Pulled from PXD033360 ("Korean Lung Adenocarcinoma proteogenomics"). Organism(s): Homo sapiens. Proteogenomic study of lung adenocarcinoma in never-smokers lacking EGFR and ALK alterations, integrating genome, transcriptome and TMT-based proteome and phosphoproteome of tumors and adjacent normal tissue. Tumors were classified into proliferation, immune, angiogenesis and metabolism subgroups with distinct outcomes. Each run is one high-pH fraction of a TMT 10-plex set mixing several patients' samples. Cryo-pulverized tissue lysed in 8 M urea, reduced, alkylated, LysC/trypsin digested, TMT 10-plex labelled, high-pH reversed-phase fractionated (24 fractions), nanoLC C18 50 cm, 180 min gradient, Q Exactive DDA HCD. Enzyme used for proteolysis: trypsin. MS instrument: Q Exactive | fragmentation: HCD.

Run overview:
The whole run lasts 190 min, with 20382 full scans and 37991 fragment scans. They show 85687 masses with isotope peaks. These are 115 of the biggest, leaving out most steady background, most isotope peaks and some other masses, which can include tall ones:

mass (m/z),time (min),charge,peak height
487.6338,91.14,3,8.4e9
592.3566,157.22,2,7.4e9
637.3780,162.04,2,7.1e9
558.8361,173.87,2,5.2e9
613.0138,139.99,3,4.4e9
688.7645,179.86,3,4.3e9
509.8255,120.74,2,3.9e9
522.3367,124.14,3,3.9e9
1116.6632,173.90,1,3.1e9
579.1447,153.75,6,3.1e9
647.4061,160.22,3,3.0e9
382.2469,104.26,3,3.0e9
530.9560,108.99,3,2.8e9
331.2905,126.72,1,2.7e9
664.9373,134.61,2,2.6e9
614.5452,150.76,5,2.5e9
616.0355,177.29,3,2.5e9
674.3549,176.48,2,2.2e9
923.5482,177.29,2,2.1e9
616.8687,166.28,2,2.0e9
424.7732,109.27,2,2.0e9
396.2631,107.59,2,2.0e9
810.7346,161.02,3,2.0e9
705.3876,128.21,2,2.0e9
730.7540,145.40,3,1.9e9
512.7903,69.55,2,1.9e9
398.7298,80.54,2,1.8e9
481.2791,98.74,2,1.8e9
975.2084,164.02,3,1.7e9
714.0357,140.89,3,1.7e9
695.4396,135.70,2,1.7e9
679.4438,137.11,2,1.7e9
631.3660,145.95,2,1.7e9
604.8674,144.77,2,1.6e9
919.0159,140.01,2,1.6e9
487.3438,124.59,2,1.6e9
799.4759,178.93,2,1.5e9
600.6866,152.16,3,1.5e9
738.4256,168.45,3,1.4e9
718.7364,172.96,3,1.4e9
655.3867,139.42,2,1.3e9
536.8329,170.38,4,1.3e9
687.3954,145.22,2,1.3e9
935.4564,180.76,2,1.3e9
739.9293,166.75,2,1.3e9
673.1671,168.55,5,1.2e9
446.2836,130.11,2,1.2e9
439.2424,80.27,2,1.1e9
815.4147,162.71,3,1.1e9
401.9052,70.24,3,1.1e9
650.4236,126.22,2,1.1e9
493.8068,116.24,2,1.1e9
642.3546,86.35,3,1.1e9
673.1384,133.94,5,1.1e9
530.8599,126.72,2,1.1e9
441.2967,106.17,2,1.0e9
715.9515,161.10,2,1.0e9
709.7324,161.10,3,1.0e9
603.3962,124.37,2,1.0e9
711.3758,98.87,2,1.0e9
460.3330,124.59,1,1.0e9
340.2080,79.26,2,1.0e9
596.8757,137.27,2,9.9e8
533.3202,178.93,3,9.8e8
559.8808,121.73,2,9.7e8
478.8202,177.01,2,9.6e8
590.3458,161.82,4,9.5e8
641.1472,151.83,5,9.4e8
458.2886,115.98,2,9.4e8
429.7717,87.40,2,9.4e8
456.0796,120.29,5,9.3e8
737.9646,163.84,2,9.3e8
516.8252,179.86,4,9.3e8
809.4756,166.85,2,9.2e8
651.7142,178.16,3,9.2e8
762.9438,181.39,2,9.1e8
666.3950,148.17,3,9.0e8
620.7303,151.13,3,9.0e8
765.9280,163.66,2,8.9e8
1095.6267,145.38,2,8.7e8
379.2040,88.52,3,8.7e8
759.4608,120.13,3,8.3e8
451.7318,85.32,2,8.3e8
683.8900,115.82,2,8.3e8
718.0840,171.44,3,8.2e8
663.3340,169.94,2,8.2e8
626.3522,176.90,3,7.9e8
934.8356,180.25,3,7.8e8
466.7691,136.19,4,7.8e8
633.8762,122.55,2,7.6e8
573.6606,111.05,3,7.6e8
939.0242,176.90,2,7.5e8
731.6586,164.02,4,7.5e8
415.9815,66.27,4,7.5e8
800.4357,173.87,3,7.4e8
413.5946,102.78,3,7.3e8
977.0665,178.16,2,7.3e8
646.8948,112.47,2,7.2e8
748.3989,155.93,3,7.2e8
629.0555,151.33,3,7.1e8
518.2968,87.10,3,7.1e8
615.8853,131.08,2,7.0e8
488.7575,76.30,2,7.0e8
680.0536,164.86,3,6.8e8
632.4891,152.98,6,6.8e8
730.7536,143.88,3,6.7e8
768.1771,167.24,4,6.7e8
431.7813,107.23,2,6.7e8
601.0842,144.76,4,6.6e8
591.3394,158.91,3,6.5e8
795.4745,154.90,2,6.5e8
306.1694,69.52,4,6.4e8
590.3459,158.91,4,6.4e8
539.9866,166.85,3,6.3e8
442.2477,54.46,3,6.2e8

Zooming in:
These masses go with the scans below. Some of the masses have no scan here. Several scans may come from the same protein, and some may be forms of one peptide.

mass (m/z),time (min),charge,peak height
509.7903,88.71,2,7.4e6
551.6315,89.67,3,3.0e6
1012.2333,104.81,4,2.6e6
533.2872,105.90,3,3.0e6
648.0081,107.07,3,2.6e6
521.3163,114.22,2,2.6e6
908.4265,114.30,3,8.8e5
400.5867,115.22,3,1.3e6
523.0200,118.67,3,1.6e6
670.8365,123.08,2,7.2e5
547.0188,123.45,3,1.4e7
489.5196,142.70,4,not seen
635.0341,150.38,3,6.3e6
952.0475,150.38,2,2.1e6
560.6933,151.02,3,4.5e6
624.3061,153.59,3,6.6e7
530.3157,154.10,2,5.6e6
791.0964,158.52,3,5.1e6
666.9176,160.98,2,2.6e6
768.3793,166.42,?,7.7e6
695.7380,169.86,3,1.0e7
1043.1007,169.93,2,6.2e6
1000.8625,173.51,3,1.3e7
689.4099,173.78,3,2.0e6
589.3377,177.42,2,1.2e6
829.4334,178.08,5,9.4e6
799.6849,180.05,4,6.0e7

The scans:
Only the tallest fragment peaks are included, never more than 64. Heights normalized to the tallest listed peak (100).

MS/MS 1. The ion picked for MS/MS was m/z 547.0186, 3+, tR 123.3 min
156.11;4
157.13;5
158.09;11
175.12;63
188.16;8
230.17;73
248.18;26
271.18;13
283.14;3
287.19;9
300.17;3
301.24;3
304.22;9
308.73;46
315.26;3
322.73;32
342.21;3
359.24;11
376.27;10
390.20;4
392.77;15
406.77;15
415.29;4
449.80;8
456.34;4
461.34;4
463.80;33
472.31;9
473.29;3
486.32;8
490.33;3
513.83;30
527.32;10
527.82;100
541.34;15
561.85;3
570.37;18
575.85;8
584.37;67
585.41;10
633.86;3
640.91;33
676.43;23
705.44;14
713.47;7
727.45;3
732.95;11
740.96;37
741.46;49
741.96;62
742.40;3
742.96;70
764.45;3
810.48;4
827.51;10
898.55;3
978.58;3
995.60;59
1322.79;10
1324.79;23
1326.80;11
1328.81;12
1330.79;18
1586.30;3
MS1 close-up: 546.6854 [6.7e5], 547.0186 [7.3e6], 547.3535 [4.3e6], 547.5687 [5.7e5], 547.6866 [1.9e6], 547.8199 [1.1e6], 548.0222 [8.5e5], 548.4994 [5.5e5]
Candidate: [TMT6plex]-GK[TMT6plex]PANQLLALR
Probability: 99%
Peak assignments: 158.09 (y1-NH3), 175.12 (y1), 230.17 (whole tag), 271.18 (y2-NH3), 283.14 (int PAN), 287.19 (b1), 322.73 (b2++), 342.21 (y3-NH3), 359.24 (y3), 406.77 (b4++), 463.80 (b5++), 527.82 (b6++), 541.34 (precursor-NH3+++), 575.85 (b7-NH3++), 584.37 (b7++), 585.41 (y5), 640.91 (b8++), 676.43 (b9++), 713.47 (y6), 810.48 (y7-NH3), 827.51 (y7), 898.55 (y8), 978.58 (y9-NH3), 995.60 (y9)

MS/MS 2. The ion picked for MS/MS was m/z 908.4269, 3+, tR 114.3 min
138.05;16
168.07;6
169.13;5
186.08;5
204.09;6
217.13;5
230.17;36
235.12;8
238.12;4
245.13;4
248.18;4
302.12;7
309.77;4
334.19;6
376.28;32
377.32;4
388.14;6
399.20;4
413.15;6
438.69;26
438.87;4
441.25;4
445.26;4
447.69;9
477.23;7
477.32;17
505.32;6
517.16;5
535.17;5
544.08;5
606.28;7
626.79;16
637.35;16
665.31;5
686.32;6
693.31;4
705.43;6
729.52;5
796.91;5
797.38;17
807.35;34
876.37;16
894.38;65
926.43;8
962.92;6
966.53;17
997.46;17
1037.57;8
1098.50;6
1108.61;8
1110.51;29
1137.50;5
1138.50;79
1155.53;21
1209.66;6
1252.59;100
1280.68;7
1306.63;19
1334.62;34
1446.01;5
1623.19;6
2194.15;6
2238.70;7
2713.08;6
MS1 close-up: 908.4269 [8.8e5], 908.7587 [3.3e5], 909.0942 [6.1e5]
Candidate: [TMT6plex]-SC[Carbamidomethyl]ESNSPFPVHPGTAEC[Carbamidomethyl]C[Carbamidomethyl]TK[TMT6plex]
Probability: 99%
Peak assignments: 217.13 (int PF-CO), 230.17 (whole tag), 235.12 (int HP), 245.13 (int PF), 334.19 (int PVH), 376.28 (y1), 399.20 (y4++), 441.25 (int PFPV), 477.23 (b2), 477.32 (y2), 606.28 (b3), 626.79 (y9++), 637.35 (y3), 665.31 (a4), 686.32 (y10-H2O++), 693.31 (b4), 797.38 (y4), 807.35 (b5), 876.37 (b6-H2O), 894.38 (b6), 926.43 (y5), 997.46 (y6), 1098.50 (y7), 1110.51 (a8), 1138.50 (b8), 1155.53 (y8), 1252.59 (y9), 1306.63 (a10), 1334.62 (b10)

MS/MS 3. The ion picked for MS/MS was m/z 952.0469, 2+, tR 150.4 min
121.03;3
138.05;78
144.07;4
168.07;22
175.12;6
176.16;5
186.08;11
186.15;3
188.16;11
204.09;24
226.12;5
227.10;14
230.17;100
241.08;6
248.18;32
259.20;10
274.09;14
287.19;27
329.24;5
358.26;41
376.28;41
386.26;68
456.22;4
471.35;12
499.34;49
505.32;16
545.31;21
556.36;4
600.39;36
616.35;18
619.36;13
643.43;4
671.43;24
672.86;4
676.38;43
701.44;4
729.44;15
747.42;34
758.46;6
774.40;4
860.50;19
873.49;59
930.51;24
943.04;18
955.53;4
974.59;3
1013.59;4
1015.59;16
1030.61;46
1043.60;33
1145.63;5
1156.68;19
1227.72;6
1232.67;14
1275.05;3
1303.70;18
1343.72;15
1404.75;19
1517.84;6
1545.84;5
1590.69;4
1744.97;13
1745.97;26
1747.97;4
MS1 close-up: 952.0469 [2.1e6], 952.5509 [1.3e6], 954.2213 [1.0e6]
Candidate: [TMT6plex]-GVLTASDGLLAGNEK[TMT6plex]
Probability: 99%
Peak assignments: 230.17 (whole tag), 259.20 (a1), 287.19 (b1), 358.26 (a2), 376.28 (y1), 386.26 (b2), 471.35 (a3), 499.34 (b3), 505.32 (y2), 600.39 (b4), 619.36 (y3), 643.43 (a5), 671.43 (b5), 676.38 (y4), 747.42 (y5), 758.46 (b6), 860.50 (y6), 873.49 (b7), 930.51 (b8), 943.04 (precursor-H2O++), 1013.59 (y8-NH3), 1015.59 (a9), 1030.61 (y8), 1043.60 (b9), 1145.63 (y9), 1156.68 (b10), 1227.72 (b11), 1232.67 (y10), 1303.70 (y11), 1404.75 (y12), 1517.84 (y13)

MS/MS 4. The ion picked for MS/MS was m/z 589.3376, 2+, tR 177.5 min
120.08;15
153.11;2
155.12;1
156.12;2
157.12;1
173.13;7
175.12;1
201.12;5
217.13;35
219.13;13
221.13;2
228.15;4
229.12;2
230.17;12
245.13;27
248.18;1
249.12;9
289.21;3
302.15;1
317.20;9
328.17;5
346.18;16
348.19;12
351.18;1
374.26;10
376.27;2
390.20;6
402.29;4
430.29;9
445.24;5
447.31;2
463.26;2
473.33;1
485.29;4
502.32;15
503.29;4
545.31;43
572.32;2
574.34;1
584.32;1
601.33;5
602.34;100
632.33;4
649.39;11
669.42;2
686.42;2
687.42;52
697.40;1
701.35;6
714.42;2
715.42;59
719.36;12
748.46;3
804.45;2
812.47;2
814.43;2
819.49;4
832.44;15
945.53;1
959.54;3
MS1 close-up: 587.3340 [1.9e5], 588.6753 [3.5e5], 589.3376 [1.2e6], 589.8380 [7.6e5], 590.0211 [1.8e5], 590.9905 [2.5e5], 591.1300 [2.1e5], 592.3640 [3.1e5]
Candidate: [TMT6plex]-SLDGIPFTV
Probability: 99%
Peak assignments: 120.08 (imm. F), 201.12 (y2-H2O), 217.13 (int PF-CO), 219.13 (y2), 221.13 (int FT-CO), 229.12 (int LD), 230.17 (whole tag), 245.13 (int PF), 249.12 (int FT), 289.21 (a1), 317.20 (b1), 328.17 (int PFT-H2O), 346.18 (int PFT), 348.19 (y3-H2O), 402.29 (a2), 430.29 (b2), 445.24 (y4-H2O), 463.26 (y4), 545.31 (b3), 574.34 (a4), 584.32 (b4-H2O), 602.34 (b4), 687.42 (a5), 697.40 (b5-H2O), 715.42 (b5), 812.47 (b6), 959.54 (b7)

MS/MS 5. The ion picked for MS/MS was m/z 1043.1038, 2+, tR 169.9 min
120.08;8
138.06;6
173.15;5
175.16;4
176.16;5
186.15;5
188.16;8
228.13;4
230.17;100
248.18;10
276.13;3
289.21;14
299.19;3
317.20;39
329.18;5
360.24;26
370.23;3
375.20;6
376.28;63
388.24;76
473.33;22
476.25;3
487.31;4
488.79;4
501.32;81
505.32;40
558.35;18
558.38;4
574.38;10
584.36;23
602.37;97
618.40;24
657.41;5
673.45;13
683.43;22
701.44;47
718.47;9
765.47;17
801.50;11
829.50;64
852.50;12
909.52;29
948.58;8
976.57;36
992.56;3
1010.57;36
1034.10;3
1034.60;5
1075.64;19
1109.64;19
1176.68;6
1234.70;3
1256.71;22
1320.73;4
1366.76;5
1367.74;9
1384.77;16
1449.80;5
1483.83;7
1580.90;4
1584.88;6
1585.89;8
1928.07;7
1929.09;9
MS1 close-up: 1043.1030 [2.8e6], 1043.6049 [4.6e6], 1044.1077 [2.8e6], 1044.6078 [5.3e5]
Candidate: [TMT6plex]-SALTVQFVTGSFIEK[TMT6plex]
Probability: 99%
Peak assignments: 120.08 (imm. F), 228.13 (int VQ), 230.17 (whole tag), 276.13 (int QF), 289.21 (a1), 317.20 (b1), 329.18 (int TVQ), 360.24 (a2), 370.23 (b2-H2O), 375.20 (int VQF), 376.28 (y1), 388.24 (b2), 473.33 (a3), 476.25 (int TVQF), 487.31 (y2-H2O), 501.32 (b3), 505.32 (y2), 574.38 (a4), 584.36 (b4-H2O), 602.37 (b4), 618.40 (y3), 673.45 (a5), 683.43 (b5-H2O), 701.44 (b5), 765.47 (y4), 801.50 (a6), 829.50 (b6), 852.50 (y5), 909.52 (y6), 948.58 (a7), 976.57 (b7), 992.56 (y7-H2O), 1010.57 (y7), 1034.10 (precursor-H2O++), 1034.60 (precursor-NH3++), 1075.64 (b8), 1109.64 (y8), 1176.68 (b9), 1256.71 (y9), 1320.73 (b11), 1366.76 (y10-H2O), 1367.74 (y10-NH3), 1384.77 (y10), 1449.80 (b12-H2O), 1483.83 (y11), 1580.90 (b13), 1584.88 (y12), 1585.89 (y12 M+1)

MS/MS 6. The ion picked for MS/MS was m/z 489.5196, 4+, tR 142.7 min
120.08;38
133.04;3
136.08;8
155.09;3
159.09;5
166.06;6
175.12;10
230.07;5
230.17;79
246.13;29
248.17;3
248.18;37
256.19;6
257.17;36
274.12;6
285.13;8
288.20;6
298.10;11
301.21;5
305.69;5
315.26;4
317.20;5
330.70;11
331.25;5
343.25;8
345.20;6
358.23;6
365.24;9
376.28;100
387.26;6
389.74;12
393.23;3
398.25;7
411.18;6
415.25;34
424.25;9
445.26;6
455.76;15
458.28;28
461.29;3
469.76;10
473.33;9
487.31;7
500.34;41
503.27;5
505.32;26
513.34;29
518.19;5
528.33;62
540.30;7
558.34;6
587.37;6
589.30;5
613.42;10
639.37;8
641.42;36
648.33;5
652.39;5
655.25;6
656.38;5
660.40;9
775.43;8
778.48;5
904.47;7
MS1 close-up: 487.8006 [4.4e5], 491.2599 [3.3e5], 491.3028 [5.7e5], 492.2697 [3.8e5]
Candidate: [TMT6plex]-AGGLIHC[Carbamidomethyl]IEDFHK[TMT6plex]
Probability: 99%
Peak assignments: 120.08 (imm. F), 133.04 (imm. C(cam)), 230.17 (whole tag), 246.13 (int C[Carbamidomethyl]I-CO), 257.17 (y2++), 274.12 (int C[Carbamidomethyl]I), 285.13 (int FH), 298.10 (int HC[Carbamidomethyl]), 301.21 (b1), 330.70 (y3++), 358.23 (b2), 376.28 (y1), 387.26 (a3), 389.74 (b6++), 411.18 (int IHC[Carbamidomethyl]), 415.25 (b3), 469.76 (b7++), 500.34 (a4), 513.34 (y2), 518.19 (int C[Carbamidomethyl]IED), 528.33 (b4), 589.30 (y7++), 613.42 (a5), 641.42 (b5), 648.33 (b10++), 660.40 (y3), 775.43 (y4), 778.48 (b6), 904.47 (y5)

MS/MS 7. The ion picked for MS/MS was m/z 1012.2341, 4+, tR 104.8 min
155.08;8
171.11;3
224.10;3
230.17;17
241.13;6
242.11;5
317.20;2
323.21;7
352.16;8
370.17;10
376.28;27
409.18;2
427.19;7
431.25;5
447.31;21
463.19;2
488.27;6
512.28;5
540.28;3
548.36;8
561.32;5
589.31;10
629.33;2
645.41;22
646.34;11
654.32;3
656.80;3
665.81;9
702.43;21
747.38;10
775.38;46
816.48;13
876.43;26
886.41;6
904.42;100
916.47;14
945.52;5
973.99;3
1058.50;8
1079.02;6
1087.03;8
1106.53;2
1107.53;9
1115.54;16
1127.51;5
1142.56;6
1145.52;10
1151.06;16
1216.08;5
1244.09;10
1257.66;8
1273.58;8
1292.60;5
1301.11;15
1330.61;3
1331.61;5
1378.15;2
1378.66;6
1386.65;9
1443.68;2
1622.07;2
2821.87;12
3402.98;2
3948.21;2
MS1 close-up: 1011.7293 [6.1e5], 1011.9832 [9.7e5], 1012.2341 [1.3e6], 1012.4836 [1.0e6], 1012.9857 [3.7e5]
Candidate: [TMT6plex]-SGGGTGEEPGSQGLNGEAGPEDSTRETPSQENGPTAK[TMT6plex] via the M+2 peak
Probability: 90%
Runners-up: [TMT6plex]-SGGGTGEEPGSQGLN[Deamidated]GEAGPEDSTRETPSQENGPTAK[TMT6plex] via the M+1 peak, probability 5%
Deamidation and a 13C precursor both add about 1 Da.
Peak assignments, assuming the first: 155.08 (int PG), 171.11 (int GL), 224.10 (int PGS-H2O), 230.17 (whole tag), 242.11 (int PGS), 317.20 (b1), 323.21 (y4++), 370.17 (int PGSQ), 376.28 (y1), 427.19 (int PGSQG), 431.25 (b3), 447.31 (y2), 488.27 (b4), 540.28 (int PGSQGL), 548.36 (y3), 561.32 (a5), 589.31 (b5), 629.33 (y10++), 645.41 (y4), 646.34 (b6), 702.43 (y5), 747.38 (a7), 775.38 (b7), 816.48 (y6), 876.43 (a8), 886.41 (b8-H2O), 904.42 (b8), 916.47 (y15++), 945.52 (y7), 973.99 (y16++), 1058.50 (b10), 1087.03 (y18++), 1106.53 (y19-H2O++), 1115.54 (y19++), 1127.51 (b11-H2O), 1142.56 (y20-NH3++), 1145.52 (b11), 1151.06 (y20++), 1244.09 (y22++), 1257.66 (y10), 1273.58 (b12), 1292.60 (y23-NH3++), 1301.11 (y23++), 1330.61 (b13), 1331.61 (b13 M+1), 1443.68 (b14)

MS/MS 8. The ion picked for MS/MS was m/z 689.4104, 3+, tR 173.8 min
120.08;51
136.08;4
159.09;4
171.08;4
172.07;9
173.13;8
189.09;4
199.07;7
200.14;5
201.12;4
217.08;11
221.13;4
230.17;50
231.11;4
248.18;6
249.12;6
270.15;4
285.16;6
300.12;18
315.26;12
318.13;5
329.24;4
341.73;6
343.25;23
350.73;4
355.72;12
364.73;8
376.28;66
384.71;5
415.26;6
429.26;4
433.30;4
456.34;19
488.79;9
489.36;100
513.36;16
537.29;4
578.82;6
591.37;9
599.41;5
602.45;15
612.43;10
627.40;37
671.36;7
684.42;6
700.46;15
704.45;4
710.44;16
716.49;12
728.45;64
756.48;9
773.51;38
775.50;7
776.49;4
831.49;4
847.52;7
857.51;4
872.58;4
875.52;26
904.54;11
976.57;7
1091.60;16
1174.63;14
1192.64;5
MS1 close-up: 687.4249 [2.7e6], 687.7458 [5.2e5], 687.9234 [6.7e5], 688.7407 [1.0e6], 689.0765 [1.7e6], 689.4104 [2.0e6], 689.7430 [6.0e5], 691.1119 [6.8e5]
Candidate: [TMT6plex]-ILGNTFTDTVGNILK[TMT6plex] via the M+2 peak
Probability: 99%
Peak assignments: 120.08 (imm. F), 172.07 (int GN), 173.13 (int TV-CO), 189.09 (int TD-CO), 199.07 (int TD-H2O), 201.12 (int TV), 217.08 (int TD), 221.13 (int TF-CO), 230.17 (whole tag), 231.11 (int TF-H2O), 249.12 (int TF), 285.16 (int LGN), 300.12 (int TDT-H2O), 315.26 (a1), 318.13 (int TDT), 343.25 (b1), 376.28 (y1), 456.34 (b2), 489.36 (y2), 513.36 (b3), 599.41 (a4), 602.45 (y3), 627.40 (b4), 700.46 (a5), 710.44 (b5-H2O), 716.49 (y4), 728.45 (b5), 756.48 (y5-NH3), 773.51 (y5), 847.52 (a6), 857.51 (b6-H2O), 872.58 (y6), 875.52 (b6), 976.57 (b7), 1091.60 (b8), 1174.63 (b9-H2O), 1192.64 (b9)

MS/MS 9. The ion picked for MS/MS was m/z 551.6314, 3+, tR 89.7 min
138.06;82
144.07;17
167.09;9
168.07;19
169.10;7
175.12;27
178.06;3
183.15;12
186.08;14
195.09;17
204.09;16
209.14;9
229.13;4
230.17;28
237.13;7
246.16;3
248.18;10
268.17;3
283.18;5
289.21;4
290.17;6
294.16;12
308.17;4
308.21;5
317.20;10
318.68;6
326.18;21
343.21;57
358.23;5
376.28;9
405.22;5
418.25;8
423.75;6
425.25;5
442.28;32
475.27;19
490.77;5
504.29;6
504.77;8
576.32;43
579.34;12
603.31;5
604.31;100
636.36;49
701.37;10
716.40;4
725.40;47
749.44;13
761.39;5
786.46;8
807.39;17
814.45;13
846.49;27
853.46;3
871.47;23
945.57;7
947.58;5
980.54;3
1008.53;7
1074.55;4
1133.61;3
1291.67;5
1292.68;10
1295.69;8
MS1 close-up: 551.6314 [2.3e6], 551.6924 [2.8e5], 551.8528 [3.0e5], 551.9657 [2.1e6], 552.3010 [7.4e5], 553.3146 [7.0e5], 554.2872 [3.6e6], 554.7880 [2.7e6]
Candidate: [TMT6plex]-STGEPLGHVPAR and O-linked sugar of composition HexNAc1 (+203.079 Da), position not fixed by the fragments
Probability: 90%
Peak assignments: 138.06 (ox HexNAc fragment), 144.07 (ox HexNAc fragment), 167.09 (int GH-CO), 168.07 (ox HexNAc-2H2O), 169.10 (int PA), 175.12 (y1), 186.08 (ox HexNAc-H2O), 195.09 (int GH), 204.09 (ox HexNAc), 209.14 (int HV-CO), 229.13 (y2-NH3), 230.17 (whole tag), 237.13 (int HV), 246.16 (y2), 268.17 (int PLG), 289.21 (a1), 290.17 (y5++), 294.16 (int GHV), 308.17 (int LGH), 317.20 (b1), 318.68 (y6++), 326.18 (y3-NH3), 343.21 (y3), 405.22 (int PLGH), 418.25 (b2), 423.75 (y8++), 425.25 (y4-NH3), 442.28 (y4), 475.27 (b3), 504.29 (int PLGHV), 504.77 (b8++), 576.32 (a4), 579.34 (y5), 604.31 (b4), 636.36 (y6), 701.37 (b5), 725.40 (Y0++), 749.44 (y7), 786.46 (a6), 814.45 (b6), 846.49 (y8), 853.46 (b7-H2O), 871.47 (b7), 980.54 (a8), 1008.53 (b8), 1133.61 (y11)

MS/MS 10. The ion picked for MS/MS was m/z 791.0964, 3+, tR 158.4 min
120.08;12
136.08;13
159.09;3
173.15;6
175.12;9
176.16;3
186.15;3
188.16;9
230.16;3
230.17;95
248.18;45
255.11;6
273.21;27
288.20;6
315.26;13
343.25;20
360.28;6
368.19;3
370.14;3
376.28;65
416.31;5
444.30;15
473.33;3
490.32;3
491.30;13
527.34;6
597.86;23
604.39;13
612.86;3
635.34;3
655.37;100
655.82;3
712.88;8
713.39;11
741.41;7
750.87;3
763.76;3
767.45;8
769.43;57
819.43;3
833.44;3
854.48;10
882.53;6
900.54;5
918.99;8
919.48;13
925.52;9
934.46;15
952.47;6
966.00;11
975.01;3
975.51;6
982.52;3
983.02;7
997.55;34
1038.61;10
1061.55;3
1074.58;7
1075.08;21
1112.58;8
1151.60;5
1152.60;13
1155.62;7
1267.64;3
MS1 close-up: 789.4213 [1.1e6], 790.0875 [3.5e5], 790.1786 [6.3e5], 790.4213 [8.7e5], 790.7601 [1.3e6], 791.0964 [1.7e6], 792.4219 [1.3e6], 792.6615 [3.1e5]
Candidate: [TMT6plex]-LTM[Oxidation]QNLN[Deamidated]DRLASYLDK[TMT6plex] via the M+1 peak
Probability: 90%
Peak assignments: 136.08 (imm. Y), 230.17 (whole tag), 315.26 (a1), 343.25 (b1), 376.28 (y1), 416.31 (a2), 444.30 (b2), 491.30 (y2), 527.34 (b3-CH4SO), 597.86 (y8++), 604.39 (y3), 655.37 (y9++), 712.88 (y10++), 713.39 (y10++ M+1), 767.45 (y4), 769.43 (y11++), 833.44 (b5), 854.48 (y5), 882.53 (b6-CH4SO), 925.52 (y6), 997.55 (b7-CH4SO), 1038.61 (y7), 1061.55 (b7), 1112.58 (b8-CH4SO)

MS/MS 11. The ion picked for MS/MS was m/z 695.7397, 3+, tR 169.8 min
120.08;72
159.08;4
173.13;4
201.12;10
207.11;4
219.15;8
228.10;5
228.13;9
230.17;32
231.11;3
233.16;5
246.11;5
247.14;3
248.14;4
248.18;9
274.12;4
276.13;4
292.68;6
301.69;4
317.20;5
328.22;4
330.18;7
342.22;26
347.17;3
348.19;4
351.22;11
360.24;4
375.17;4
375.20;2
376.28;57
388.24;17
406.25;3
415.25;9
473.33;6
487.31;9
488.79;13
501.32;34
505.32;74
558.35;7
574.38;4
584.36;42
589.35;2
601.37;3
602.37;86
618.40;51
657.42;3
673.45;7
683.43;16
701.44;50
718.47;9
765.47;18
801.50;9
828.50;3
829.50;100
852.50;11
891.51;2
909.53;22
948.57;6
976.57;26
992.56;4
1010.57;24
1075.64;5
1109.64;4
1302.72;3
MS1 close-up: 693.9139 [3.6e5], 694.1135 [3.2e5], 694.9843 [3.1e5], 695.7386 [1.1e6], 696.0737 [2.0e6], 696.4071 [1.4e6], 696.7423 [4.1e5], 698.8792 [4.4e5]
Same neutral mass as scan 5, in a different charge state and at about the same time. Recurring here: scan 5's y1, y2, y3, y4, y5, y6, y7 and y8.
Candidate: [TMT6plex]-SALTVQFVTGSFIEK[TMT6plex]
Probability: 99%
Peak assignments: 120.08 (imm. F), 159.08 (int TG), 173.13 (int TV-CO), 201.12 (int TV), 219.15 (int FV-CO), 228.10 (int TGS-H2O), 228.13 (int VQ), 230.17 (whole tag), 246.11 (int TGS), 247.14 (int FV), 248.14 (int QF-CO), 276.13 (int QF), 317.20 (b1), 330.18 (int FVT-H2O), 348.19 (int FVT), 360.24 (a2), 375.20 (int VQF), 376.28 (y1), 388.24 (b2), 473.33 (a3), 487.31 (y2-H2O), 501.32 (b3), 505.32 (y2), 574.38 (a4), 584.36 (b4-H2O), 602.37 (b4), 618.40 (y3), 673.45 (a5), 683.43 (b5-H2O), 701.44 (b5), 765.47 (y4), 801.50 (a6), 829.50 (b6), 852.50 (y5), 891.51 (y6-H2O), 909.53 (y6), 948.57 (a7), 976.57 (b7), 992.56 (y7-H2O), 1010.57 (y7), 1075.64 (b8), 1109.64 (y8), 1302.72 (b11-H2O)

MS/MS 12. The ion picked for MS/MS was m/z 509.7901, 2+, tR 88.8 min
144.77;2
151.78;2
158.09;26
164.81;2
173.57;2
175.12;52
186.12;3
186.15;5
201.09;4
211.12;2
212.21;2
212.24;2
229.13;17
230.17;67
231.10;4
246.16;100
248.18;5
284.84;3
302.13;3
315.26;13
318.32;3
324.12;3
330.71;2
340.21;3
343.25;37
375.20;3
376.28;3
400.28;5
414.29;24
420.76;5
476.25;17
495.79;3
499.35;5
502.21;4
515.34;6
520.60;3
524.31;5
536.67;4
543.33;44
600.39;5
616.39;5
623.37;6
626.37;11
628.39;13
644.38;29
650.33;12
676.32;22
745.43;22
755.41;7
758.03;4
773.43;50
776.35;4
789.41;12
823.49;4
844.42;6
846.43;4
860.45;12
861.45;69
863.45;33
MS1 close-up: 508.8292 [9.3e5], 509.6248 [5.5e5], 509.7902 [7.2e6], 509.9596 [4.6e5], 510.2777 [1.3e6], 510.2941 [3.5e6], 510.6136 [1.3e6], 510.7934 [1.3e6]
Candidate: [TMT6plex]-LAETEAR
Probability: 99%
Peak assignments: 158.09 (y1-NH3), 175.12 (y1), 201.09 (int AE), 229.13 (y2-NH3), 230.17 (whole tag), 231.10 (int ET), 246.16 (y2), 302.13 (int AET), 315.26 (a1), 343.25 (b1), 375.20 (y3), 414.29 (b2), 476.25 (y4), 515.34 (a3), 543.33 (b3), 616.39 (a4), 626.37 (b4-H2O), 644.38 (b4), 676.32 (y6), 745.43 (a5), 755.41 (b5-H2O), 773.43 (b5)

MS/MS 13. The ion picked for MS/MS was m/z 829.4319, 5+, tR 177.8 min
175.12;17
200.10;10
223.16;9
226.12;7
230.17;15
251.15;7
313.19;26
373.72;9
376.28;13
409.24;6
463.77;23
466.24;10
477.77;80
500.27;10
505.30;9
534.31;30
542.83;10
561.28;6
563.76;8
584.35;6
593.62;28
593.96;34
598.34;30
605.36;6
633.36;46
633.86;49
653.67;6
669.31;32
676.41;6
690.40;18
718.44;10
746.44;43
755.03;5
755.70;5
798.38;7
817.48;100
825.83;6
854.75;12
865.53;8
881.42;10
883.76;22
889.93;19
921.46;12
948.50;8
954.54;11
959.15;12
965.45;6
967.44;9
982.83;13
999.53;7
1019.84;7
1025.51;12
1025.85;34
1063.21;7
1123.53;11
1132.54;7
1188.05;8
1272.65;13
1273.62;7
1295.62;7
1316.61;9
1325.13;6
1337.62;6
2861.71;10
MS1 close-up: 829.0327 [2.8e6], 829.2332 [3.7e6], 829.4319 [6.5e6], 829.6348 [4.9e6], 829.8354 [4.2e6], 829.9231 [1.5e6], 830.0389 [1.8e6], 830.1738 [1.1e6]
Candidate: [TMT6plex]-FGAQLAHIQALISGIEAQLGDVRADSERQNQEYQR via the M+2 peak
Probability: 85%
Runners-up: [TMT6plex]-FGAQLAHIQALISGIEAQ[Deamidated]LGDVRADSERQNQEYQR via the M+1 peak, probability 10%
Deamidation and a 13C precursor both add about 1 Da.
Peak assignments, assuming the first: 175.12 (y1), 200.10 (int AQ), 223.16 (int HI-CO), 230.17 (whole tag), 251.15 (int HI), 313.19 (int AQL), 466.24 (y3), 477.77 (b7++), 505.30 (b3), 534.31 (b8++), 561.28 (y8++), 593.62 (y14+++), 593.96 (y14+++ M+1), 598.34 (b9++), 605.36 (a4), 633.36 (b4), 633.86 (b10++), 669.31 (y10++), 690.40 (b11++), 746.44 (b5), 755.03 (y19+++), 817.48 (b6), 854.75 (y22+++), 881.42 (y14-NH3++), 883.76 (y23+++), 889.93 (y14++), 921.46 (y24+++), 954.54 (b7), 959.15 (y25+++), 965.45 (y7), 967.44 (y16-NH3++), 982.83 (y26+++), 1025.51 (y27+++), 1025.85 (y27+++ M+1), 1063.21 (y28+++), 1123.53 (y19-NH3++), 1188.05 (y20-NH3++), 1316.61 (y23-NH3++), 1325.13 (y23++), 1337.62 (y10)

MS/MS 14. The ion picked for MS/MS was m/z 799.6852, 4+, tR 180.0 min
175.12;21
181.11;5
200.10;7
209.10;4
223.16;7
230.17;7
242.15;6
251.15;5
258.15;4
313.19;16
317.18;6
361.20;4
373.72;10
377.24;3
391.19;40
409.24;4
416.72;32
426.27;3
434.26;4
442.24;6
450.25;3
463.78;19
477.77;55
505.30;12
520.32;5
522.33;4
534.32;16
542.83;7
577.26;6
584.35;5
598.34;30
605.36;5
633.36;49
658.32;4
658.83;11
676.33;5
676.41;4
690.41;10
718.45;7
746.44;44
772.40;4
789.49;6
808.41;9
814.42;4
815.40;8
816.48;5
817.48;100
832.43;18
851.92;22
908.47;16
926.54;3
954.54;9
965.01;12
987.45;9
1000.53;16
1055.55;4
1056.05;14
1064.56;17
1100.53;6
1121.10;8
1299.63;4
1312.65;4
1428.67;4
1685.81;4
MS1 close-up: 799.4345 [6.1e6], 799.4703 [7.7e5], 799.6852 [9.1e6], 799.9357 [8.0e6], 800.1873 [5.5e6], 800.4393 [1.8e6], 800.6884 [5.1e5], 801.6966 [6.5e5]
Candidate: [TMT6plex]-FGAQLAHIQALISGIEAQLGDVRADSER via the M+1 peak
Probability: 99%
Peak assignments: 175.12 (y1), 181.11 (int AH-CO), 200.10 (int AQ), 209.10 (int AH), 223.16 (int HI-CO), 230.17 (whole tag), 242.15 (int QL), 251.15 (int HI), 258.15 (int ISG), 313.19 (int AQL), 377.24 (b1), 391.19 (y3), 416.72 (y7++), 426.27 (int IQAL), 434.26 (b2), 442.24 (int DVRA), 450.25 (int QLAH), 477.77 (b7++), 505.30 (b3), 534.32 (b8++), 577.26 (y5), 598.34 (b9++), 605.36 (a4), 633.36 (b4), 658.83 (y12++), 690.41 (b11++), 718.45 (a5), 746.44 (b5), 789.49 (a6), 808.41 (y15++), 814.42 (y7-H2O), 815.40 (y7-NH3), 817.48 (b6), 832.43 (y7), 851.92 (y16++), 908.47 (y17++), 926.54 (a7), 954.54 (b7), 965.01 (y18++), 987.45 (y9-NH3), 1000.53 (y19++), 1055.55 (y20-H2O++), 1056.05 (y20-NH3++), 1064.56 (y20++), 1100.53 (y10-NH3), 1121.10 (y21++), 1299.63 (y12-NH3), 1428.67 (y13-NH3), 1685.81 (y16-NH3)

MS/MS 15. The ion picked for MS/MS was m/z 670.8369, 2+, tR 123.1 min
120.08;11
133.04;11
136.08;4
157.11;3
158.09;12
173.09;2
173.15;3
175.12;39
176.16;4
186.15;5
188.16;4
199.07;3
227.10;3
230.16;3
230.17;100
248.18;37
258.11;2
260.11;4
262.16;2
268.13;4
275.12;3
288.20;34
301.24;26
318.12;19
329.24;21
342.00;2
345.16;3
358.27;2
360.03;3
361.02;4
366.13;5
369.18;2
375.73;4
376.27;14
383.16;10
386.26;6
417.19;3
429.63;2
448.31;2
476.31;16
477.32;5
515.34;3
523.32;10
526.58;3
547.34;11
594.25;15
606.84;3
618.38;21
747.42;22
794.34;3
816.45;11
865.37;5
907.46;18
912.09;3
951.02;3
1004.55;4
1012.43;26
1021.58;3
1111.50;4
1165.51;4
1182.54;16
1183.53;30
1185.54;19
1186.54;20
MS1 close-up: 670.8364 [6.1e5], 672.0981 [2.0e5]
Candidate: [TMT6plex]-VFAAEC[Carbamidomethyl]VC[Carbamidomethyl]R
Probability: 99%
Peak assignments: 120.08 (imm. F), 133.04 (imm. C(cam)), 157.11 (y1-H2O), 158.09 (y1-NH3), 175.12 (y1), 230.17 (whole tag), 301.24 (a1), 318.12 (y2-NH3), 329.24 (b1), 417.19 (y3-NH3), 448.31 (a2), 476.31 (b2), 547.34 (b3), 594.25 (y4), 618.38 (b4), 747.42 (b5), 865.37 (y7), 907.46 (b6), 1012.43 (y8)

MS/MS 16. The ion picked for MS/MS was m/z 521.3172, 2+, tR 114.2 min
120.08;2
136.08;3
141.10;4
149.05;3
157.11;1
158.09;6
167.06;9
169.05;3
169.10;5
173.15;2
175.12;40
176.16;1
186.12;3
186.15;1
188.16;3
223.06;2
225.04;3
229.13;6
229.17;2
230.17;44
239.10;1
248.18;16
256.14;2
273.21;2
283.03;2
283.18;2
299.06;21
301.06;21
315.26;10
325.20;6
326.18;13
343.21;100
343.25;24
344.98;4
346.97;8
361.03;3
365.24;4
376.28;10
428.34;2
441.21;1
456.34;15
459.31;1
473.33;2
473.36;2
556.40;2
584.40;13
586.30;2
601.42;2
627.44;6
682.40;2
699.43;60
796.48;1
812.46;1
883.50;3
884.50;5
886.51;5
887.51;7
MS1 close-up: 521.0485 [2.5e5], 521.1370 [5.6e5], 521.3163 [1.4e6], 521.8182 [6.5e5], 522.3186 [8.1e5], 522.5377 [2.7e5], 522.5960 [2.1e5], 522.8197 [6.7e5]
Candidate: [TMT6plex]-LLQDPAR
Probability: 85%
Runners-up: another sequence or form, probability 15%
Peak assignments: 141.10 (int PA-CO), 157.11 (y1-H2O), 158.09 (y1-NH3), 169.10 (int PA), 175.12 (y1), 229.13 (y2-NH3), 230.17 (whole tag), 315.26 (a1), 325.20 (y3-H2O), 326.18 (y3-NH3), 343.21 (y3), 343.25 (b1), 428.34 (a2), 441.21 (y4-NH3), 456.34 (b2), 556.40 (a3), 584.40 (b3), 586.30 (y5), 682.40 (b4-NH3), 699.43 (b4), 796.48 (b5)

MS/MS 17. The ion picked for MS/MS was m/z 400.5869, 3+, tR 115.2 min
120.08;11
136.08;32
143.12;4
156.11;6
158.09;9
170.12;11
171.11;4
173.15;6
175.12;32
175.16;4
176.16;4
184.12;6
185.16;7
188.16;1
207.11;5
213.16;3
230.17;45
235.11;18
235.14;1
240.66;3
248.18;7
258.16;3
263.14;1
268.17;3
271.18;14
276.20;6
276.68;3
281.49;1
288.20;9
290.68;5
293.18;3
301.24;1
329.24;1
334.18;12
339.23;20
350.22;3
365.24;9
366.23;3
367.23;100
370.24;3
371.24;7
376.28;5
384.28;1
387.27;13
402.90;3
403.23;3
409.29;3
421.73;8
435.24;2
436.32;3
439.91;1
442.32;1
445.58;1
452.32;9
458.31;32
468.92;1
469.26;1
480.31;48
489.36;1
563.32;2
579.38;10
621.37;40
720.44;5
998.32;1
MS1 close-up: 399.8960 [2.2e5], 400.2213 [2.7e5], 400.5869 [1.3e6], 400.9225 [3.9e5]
Candidate: [TMT6plex]-HLVYAVIR
Probability: 99%
Peak assignments: 136.08 (imm. Y), 143.12 (int AV-CO), 158.09 (y1-NH3), 171.11 (int AV), 175.12 (y1), 184.12 (b1++), 185.16 (int LV-CO), 207.11 (int YA-CO), 213.16 (int LV), 230.17 (whole tag), 235.11 (int YA), 235.14 (int VY-CO), 240.66 (b2++), 263.14 (int VY), 271.18 (y2-NH3), 288.20 (y2), 334.18 (int VYA), 339.23 (a1), 367.23 (b1), 370.24 (y3-NH3), 387.27 (y3), 452.32 (a2), 458.31 (y4), 480.31 (b2), 579.38 (b3), 621.37 (y5), 720.44 (y6)

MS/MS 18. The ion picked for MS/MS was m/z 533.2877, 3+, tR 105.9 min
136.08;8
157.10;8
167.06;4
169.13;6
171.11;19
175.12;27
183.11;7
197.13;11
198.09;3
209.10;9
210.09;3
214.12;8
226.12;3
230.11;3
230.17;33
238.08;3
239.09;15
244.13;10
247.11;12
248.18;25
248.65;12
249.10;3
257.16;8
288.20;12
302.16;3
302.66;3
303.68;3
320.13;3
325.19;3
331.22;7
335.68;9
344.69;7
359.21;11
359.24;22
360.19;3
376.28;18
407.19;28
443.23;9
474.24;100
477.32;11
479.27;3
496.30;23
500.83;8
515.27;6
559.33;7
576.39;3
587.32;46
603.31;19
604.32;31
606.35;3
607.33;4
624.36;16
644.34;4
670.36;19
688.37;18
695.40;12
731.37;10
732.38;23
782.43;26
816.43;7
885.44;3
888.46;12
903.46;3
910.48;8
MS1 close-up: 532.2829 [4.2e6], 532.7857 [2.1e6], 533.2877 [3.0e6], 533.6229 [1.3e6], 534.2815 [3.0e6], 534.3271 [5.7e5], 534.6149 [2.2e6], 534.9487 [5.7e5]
Candidate: [TMT6plex]-EDITQSAQHALR
Probability: 99%
Peak assignments: 175.12 (y1), 209.10 (int HA), 230.11 (int TQ), 230.17 (whole tag), 248.65 (y4++), 288.20 (y2), 331.22 (a1), 359.21 (b1), 359.24 (y3), 474.24 (b2), 479.27 (y4-NH3), 496.30 (y4), 559.33 (a3), 587.32 (b3), 607.33 (y5-NH3), 624.36 (y5), 670.36 (b4-H2O), 688.37 (b4), 695.40 (y6), 782.43 (y7), 816.43 (b5), 903.46 (b6), 910.48 (y8)

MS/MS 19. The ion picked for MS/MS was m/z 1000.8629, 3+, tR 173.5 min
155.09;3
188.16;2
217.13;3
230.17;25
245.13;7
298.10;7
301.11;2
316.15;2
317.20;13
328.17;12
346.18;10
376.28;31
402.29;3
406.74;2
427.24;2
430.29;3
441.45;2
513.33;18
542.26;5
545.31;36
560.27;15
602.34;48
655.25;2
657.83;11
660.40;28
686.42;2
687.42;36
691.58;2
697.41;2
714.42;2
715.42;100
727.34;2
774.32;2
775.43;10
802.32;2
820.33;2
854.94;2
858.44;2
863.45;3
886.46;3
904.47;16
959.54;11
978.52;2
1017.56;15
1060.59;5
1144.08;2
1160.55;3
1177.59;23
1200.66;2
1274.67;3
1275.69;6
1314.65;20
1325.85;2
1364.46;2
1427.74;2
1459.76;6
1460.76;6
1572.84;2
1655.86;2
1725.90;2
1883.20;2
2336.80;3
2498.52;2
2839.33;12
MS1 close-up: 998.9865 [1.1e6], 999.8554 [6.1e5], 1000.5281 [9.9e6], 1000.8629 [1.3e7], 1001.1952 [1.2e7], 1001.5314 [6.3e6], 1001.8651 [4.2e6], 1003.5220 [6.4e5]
Candidate: [TMT6plex]-SLDGIPFTVDAGGLIHC[Carbamidomethyl]IEDFHK[TMT6plex] via the M+1 peak
Probability: 99%
Peak assignments: 217.13 (int PF-CO), 230.17 (whole tag), 245.13 (int PF), 298.10 (int HC[Carbamidomethyl]), 301.11 (int DAGG), 316.15 (int TVD), 317.20 (b1), 328.17 (int PFT-H2O), 346.18 (int PFT), 376.28 (y1), 402.29 (a2), 430.29 (b2), 513.33 (y2), 545.31 (b3), 560.27 (int PFTVD), 602.34 (b4), 657.83 (y8++), 660.40 (y3), 687.42 (a5), 697.41 (b5-H2O), 715.42 (b5), 775.43 (y4), 854.94 (y13-NH3++), 863.45 (y13++), 886.46 (y5-H2O), 904.47 (y5), 959.54 (b7), 1017.56 (y6), 1060.59 (b8), 1160.55 (y7-NH3), 1177.59 (y7), 1274.67 (b10), 1275.69 (b10 M+1), 1314.65 (y8), 1427.74 (y9), 1459.76 (b13), 1460.76 (b13 M+1), 1572.84 (b14), 1725.90 (y13)

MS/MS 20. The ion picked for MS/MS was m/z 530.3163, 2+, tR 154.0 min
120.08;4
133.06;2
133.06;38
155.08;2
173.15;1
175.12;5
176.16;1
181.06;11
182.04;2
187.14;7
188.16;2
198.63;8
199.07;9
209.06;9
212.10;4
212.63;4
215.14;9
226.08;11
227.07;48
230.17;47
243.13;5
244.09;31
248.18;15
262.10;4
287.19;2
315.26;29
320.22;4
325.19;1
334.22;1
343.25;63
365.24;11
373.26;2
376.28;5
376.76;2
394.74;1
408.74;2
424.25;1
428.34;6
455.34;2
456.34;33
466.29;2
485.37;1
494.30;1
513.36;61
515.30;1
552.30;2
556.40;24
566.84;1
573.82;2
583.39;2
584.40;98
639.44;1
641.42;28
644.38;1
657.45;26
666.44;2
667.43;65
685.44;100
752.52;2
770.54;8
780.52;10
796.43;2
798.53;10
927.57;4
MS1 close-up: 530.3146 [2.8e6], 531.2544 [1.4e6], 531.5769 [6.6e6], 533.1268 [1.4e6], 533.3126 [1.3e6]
Candidate: [TMT6plex]-ILGATIEN
Probability: 98%
Peak assignments: 133.06 (y1), 187.14 (int TI-CO), 215.14 (int TI), 230.17 (whole tag), 243.13 (int IE), 244.09 (y2-H2O), 262.10 (y2), 315.26 (a1), 343.25 (b1), 428.34 (a2), 456.34 (b2), 485.37 (a3), 513.36 (b3), 556.40 (a4), 584.40 (b4), 657.45 (a5), 667.43 (b5-H2O), 685.44 (b5), 770.54 (a6), 780.52 (b6-H2O), 798.53 (b6), 927.57 (b7)

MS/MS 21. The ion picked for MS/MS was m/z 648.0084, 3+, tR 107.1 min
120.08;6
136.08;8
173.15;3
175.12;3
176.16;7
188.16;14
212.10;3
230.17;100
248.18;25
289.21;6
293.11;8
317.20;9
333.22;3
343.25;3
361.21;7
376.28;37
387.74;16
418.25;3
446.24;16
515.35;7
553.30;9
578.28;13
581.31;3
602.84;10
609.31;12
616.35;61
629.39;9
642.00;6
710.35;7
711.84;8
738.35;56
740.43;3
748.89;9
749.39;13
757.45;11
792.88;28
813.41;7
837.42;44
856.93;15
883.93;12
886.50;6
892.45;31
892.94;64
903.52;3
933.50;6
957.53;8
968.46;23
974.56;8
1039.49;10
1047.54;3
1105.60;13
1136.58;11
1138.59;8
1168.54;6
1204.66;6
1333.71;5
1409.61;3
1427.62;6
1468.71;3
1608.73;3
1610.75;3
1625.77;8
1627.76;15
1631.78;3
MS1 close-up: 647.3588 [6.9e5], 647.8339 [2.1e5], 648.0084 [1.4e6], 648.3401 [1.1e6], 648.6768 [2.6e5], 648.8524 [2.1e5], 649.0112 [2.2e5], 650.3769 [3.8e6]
Candidate: [TMT6plex]-SQ[Deamidated]YEVMAEQNRK[TMT6plex]
Probability: 99%
Peak assignments: 136.08 (imm. Y), 230.17 (whole tag), 289.21 (a1), 293.11 (int Q[Deamidated]Y), 317.20 (b1), 376.28 (y1), 387.74 (y4++), 418.25 (a2), 446.24 (b2), 515.35 (y2-NH3), 553.30 (y7++), 581.31 (a3), 602.84 (y8++), 609.31 (b3), 629.39 (y3-NH3), 642.00 (precursor-H2O+++), 710.35 (a4), 738.35 (b4), 748.89 (y10++), 749.39 (y10++ M+1), 757.45 (y4-NH3), 813.41 (y11++), 837.42 (b5), 886.50 (y5-NH3), 903.52 (y5), 957.53 (y6-NH3), 968.46 (b6), 974.56 (y6), 1039.49 (b7), 1105.60 (y7), 1168.54 (b8), 1204.66 (y8), 1333.71 (y9)

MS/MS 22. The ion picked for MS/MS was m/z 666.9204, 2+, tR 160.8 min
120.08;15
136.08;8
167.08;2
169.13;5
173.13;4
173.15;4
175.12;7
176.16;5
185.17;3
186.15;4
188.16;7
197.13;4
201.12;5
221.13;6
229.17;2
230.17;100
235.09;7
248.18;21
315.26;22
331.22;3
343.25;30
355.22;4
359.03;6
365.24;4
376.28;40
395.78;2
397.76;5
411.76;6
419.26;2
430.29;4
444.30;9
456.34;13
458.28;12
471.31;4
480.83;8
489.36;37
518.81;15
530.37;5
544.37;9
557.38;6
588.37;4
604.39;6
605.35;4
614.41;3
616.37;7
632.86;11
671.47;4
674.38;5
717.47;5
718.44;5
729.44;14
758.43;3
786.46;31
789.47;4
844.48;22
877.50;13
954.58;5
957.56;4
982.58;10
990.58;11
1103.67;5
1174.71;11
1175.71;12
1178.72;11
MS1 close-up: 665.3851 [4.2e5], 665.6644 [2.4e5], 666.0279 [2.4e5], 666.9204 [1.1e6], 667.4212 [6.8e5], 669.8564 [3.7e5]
Candidate: [TMT6plex]-IIC[Carbamidomethyl]LDLK[TMT6plex]
Probability: 99%
Peak assignments: 230.17 (whole tag), 315.26 (a1), 343.25 (b1), 376.28 (y1), 456.34 (b2), 489.36 (y2), 588.37 (a3), 604.39 (y3), 616.37 (b3), 717.47 (y4), 844.48 (b5), 877.50 (y5), 957.56 (b6), 990.58 (y6)

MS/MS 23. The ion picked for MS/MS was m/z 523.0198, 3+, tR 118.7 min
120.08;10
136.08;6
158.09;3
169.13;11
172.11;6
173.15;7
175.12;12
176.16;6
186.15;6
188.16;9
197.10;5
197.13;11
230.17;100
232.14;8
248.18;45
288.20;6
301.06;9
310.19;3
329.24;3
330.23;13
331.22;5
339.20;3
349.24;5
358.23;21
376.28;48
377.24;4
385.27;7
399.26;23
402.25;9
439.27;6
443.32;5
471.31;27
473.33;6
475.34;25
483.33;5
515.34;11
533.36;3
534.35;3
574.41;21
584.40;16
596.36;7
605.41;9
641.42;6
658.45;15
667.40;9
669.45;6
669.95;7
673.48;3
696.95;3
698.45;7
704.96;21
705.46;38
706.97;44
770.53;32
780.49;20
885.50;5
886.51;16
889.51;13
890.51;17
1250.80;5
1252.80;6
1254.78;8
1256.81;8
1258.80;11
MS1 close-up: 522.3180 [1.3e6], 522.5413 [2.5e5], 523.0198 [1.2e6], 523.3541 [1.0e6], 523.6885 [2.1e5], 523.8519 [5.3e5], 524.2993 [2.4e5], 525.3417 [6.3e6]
Candidate: [TMT6plex]-QIIGRPVVVK[TMT6plex]
Probability: 99%
Peak assignments: 230.17 (whole tag), 330.23 (a1), 358.23 (b1), 376.28 (y1), 399.26 (b5++), 439.27 (b6-NH3++), 443.32 (a2), 471.31 (b2), 475.34 (y2), 574.41 (y3), 584.40 (b3), 641.42 (b4), 673.48 (y4), 770.53 (y5), 780.49 (b5-NH3)

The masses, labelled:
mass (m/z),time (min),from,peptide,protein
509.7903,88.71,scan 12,[TMT6plex]-LAETEAR,KRT19 (or a close relative)
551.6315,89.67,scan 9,[TMT6plex]-STGEPLGHVPAR with O-linked sugar of composition HexNAc1 (+203.079 Da); the site is not settled,LPP
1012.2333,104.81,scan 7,[TMT6plex]-SGGGTGEEPGSQGLNGEAGPEDSTRETPSQENGPTAK[TMT6plex] via the M+2 peak,PPM1G
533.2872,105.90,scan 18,[TMT6plex]-EDITQSAQHALR,ILF3
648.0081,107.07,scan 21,[TMT6plex]-SQ[Deamidated]YEVMAEQNRK[TMT6plex],KRT19 (or a close relative)
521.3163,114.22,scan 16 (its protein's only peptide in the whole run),[TMT6plex]-LLQDPAR,TMUB2 (rests on one peptide)
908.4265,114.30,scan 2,[TMT6plex]-SC[Carbamidomethyl]ESNSPFPVHPGTAEC[Carbamidomethyl]C[Carbamidomethyl]TK[TMT6plex],GC
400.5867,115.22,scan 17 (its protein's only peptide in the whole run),[TMT6plex]-HLVYAVIR,SGTB (rests on one peptide)
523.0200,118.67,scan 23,[TMT6plex]-QIIGRPVVVK[TMT6plex],LSM6
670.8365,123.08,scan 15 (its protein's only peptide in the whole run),[TMT6plex]-VFAAEC[Carbamidomethyl]VC[Carbamidomethyl]R,HEATR5A (rests on one peptide)
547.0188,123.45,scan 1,[TMT6plex]-GK[TMT6plex]PANQLLALR,PLAA
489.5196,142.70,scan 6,[TMT6plex]-AGGLIHC[Carbamidomethyl]IEDFHK[TMT6plex],LPP
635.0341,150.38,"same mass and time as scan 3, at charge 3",[TMT6plex]-GVLTASDGLLAGNEK[TMT6plex],KRT19 (or a close relative)
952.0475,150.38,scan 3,[TMT6plex]-GVLTASDGLLAGNEK[TMT6plex],KRT19 (or a close relative)
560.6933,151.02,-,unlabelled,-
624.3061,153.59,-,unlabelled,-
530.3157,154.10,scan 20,[TMT6plex]-ILGATIEN,KRT19 (or a close relative)
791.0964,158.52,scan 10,[TMT6plex]-LTM[Oxidation]QNLN[Deamidated]DRLASYLDK[TMT6plex] via the M+1 peak,KRT19 (or a close relative)
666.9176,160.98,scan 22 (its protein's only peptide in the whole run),[TMT6plex]-IIC[Carbamidomethyl]LDLK[TMT6plex],UBAC2 (rests on one peptide)
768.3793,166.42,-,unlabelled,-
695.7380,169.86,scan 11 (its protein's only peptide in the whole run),[TMT6plex]-SALTVQFVTGSFIEK[TMT6plex],RAP2B (rests on one peptide)
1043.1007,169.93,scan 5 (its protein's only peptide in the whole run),[TMT6plex]-SALTVQFVTGSFIEK[TMT6plex],RAP2B (rests on one peptide)
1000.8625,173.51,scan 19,[TMT6plex]-SLDGIPFTVDAGGLIHC[Carbamidomethyl]IEDFHK[TMT6plex] via the M+1 peak,LPP
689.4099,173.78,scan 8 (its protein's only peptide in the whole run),[TMT6plex]-ILGNTFTDTVGNILK[TMT6plex] via the M+2 peak,HEATR5A (rests on one peptide)
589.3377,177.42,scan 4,[TMT6plex]-SLDGIPFTV,LPP
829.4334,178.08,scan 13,[TMT6plex]-FGAQLAHIQALISGIEAQLGDVRADSERQNQEYQR via the M+2 peak,KRT19 (or a close relative)
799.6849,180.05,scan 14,[TMT6plex]-FGAQLAHIQALISGIEAQLGDVRADSER via the M+1 peak,KRT19 (or a close relative)

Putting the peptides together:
- Scans 3, 10, 12, 13, 14, 20 and 21: 7 peptides of Keratin, type I cytoskeletal 19 (KRT19, P08727). These scans cover residues 67-97, 141-148, 254-265 and 324-365 of its 400 residues. 3 of the peptides could also come from a close relative.
- Scans 4, 6, 9 and 19: 4 peptides of Lipoma-preferred partner (LPP, Q93052). These scans cover residues 11-22 and 508-530 of its 612 residues.
- Scans 8 and 15: 2 peptides of HEAT repeat-containing protein 5A (HEATR5A, Q86XA9). These scans cover residues 129-143 and 1221-1229 of its 2040 residues.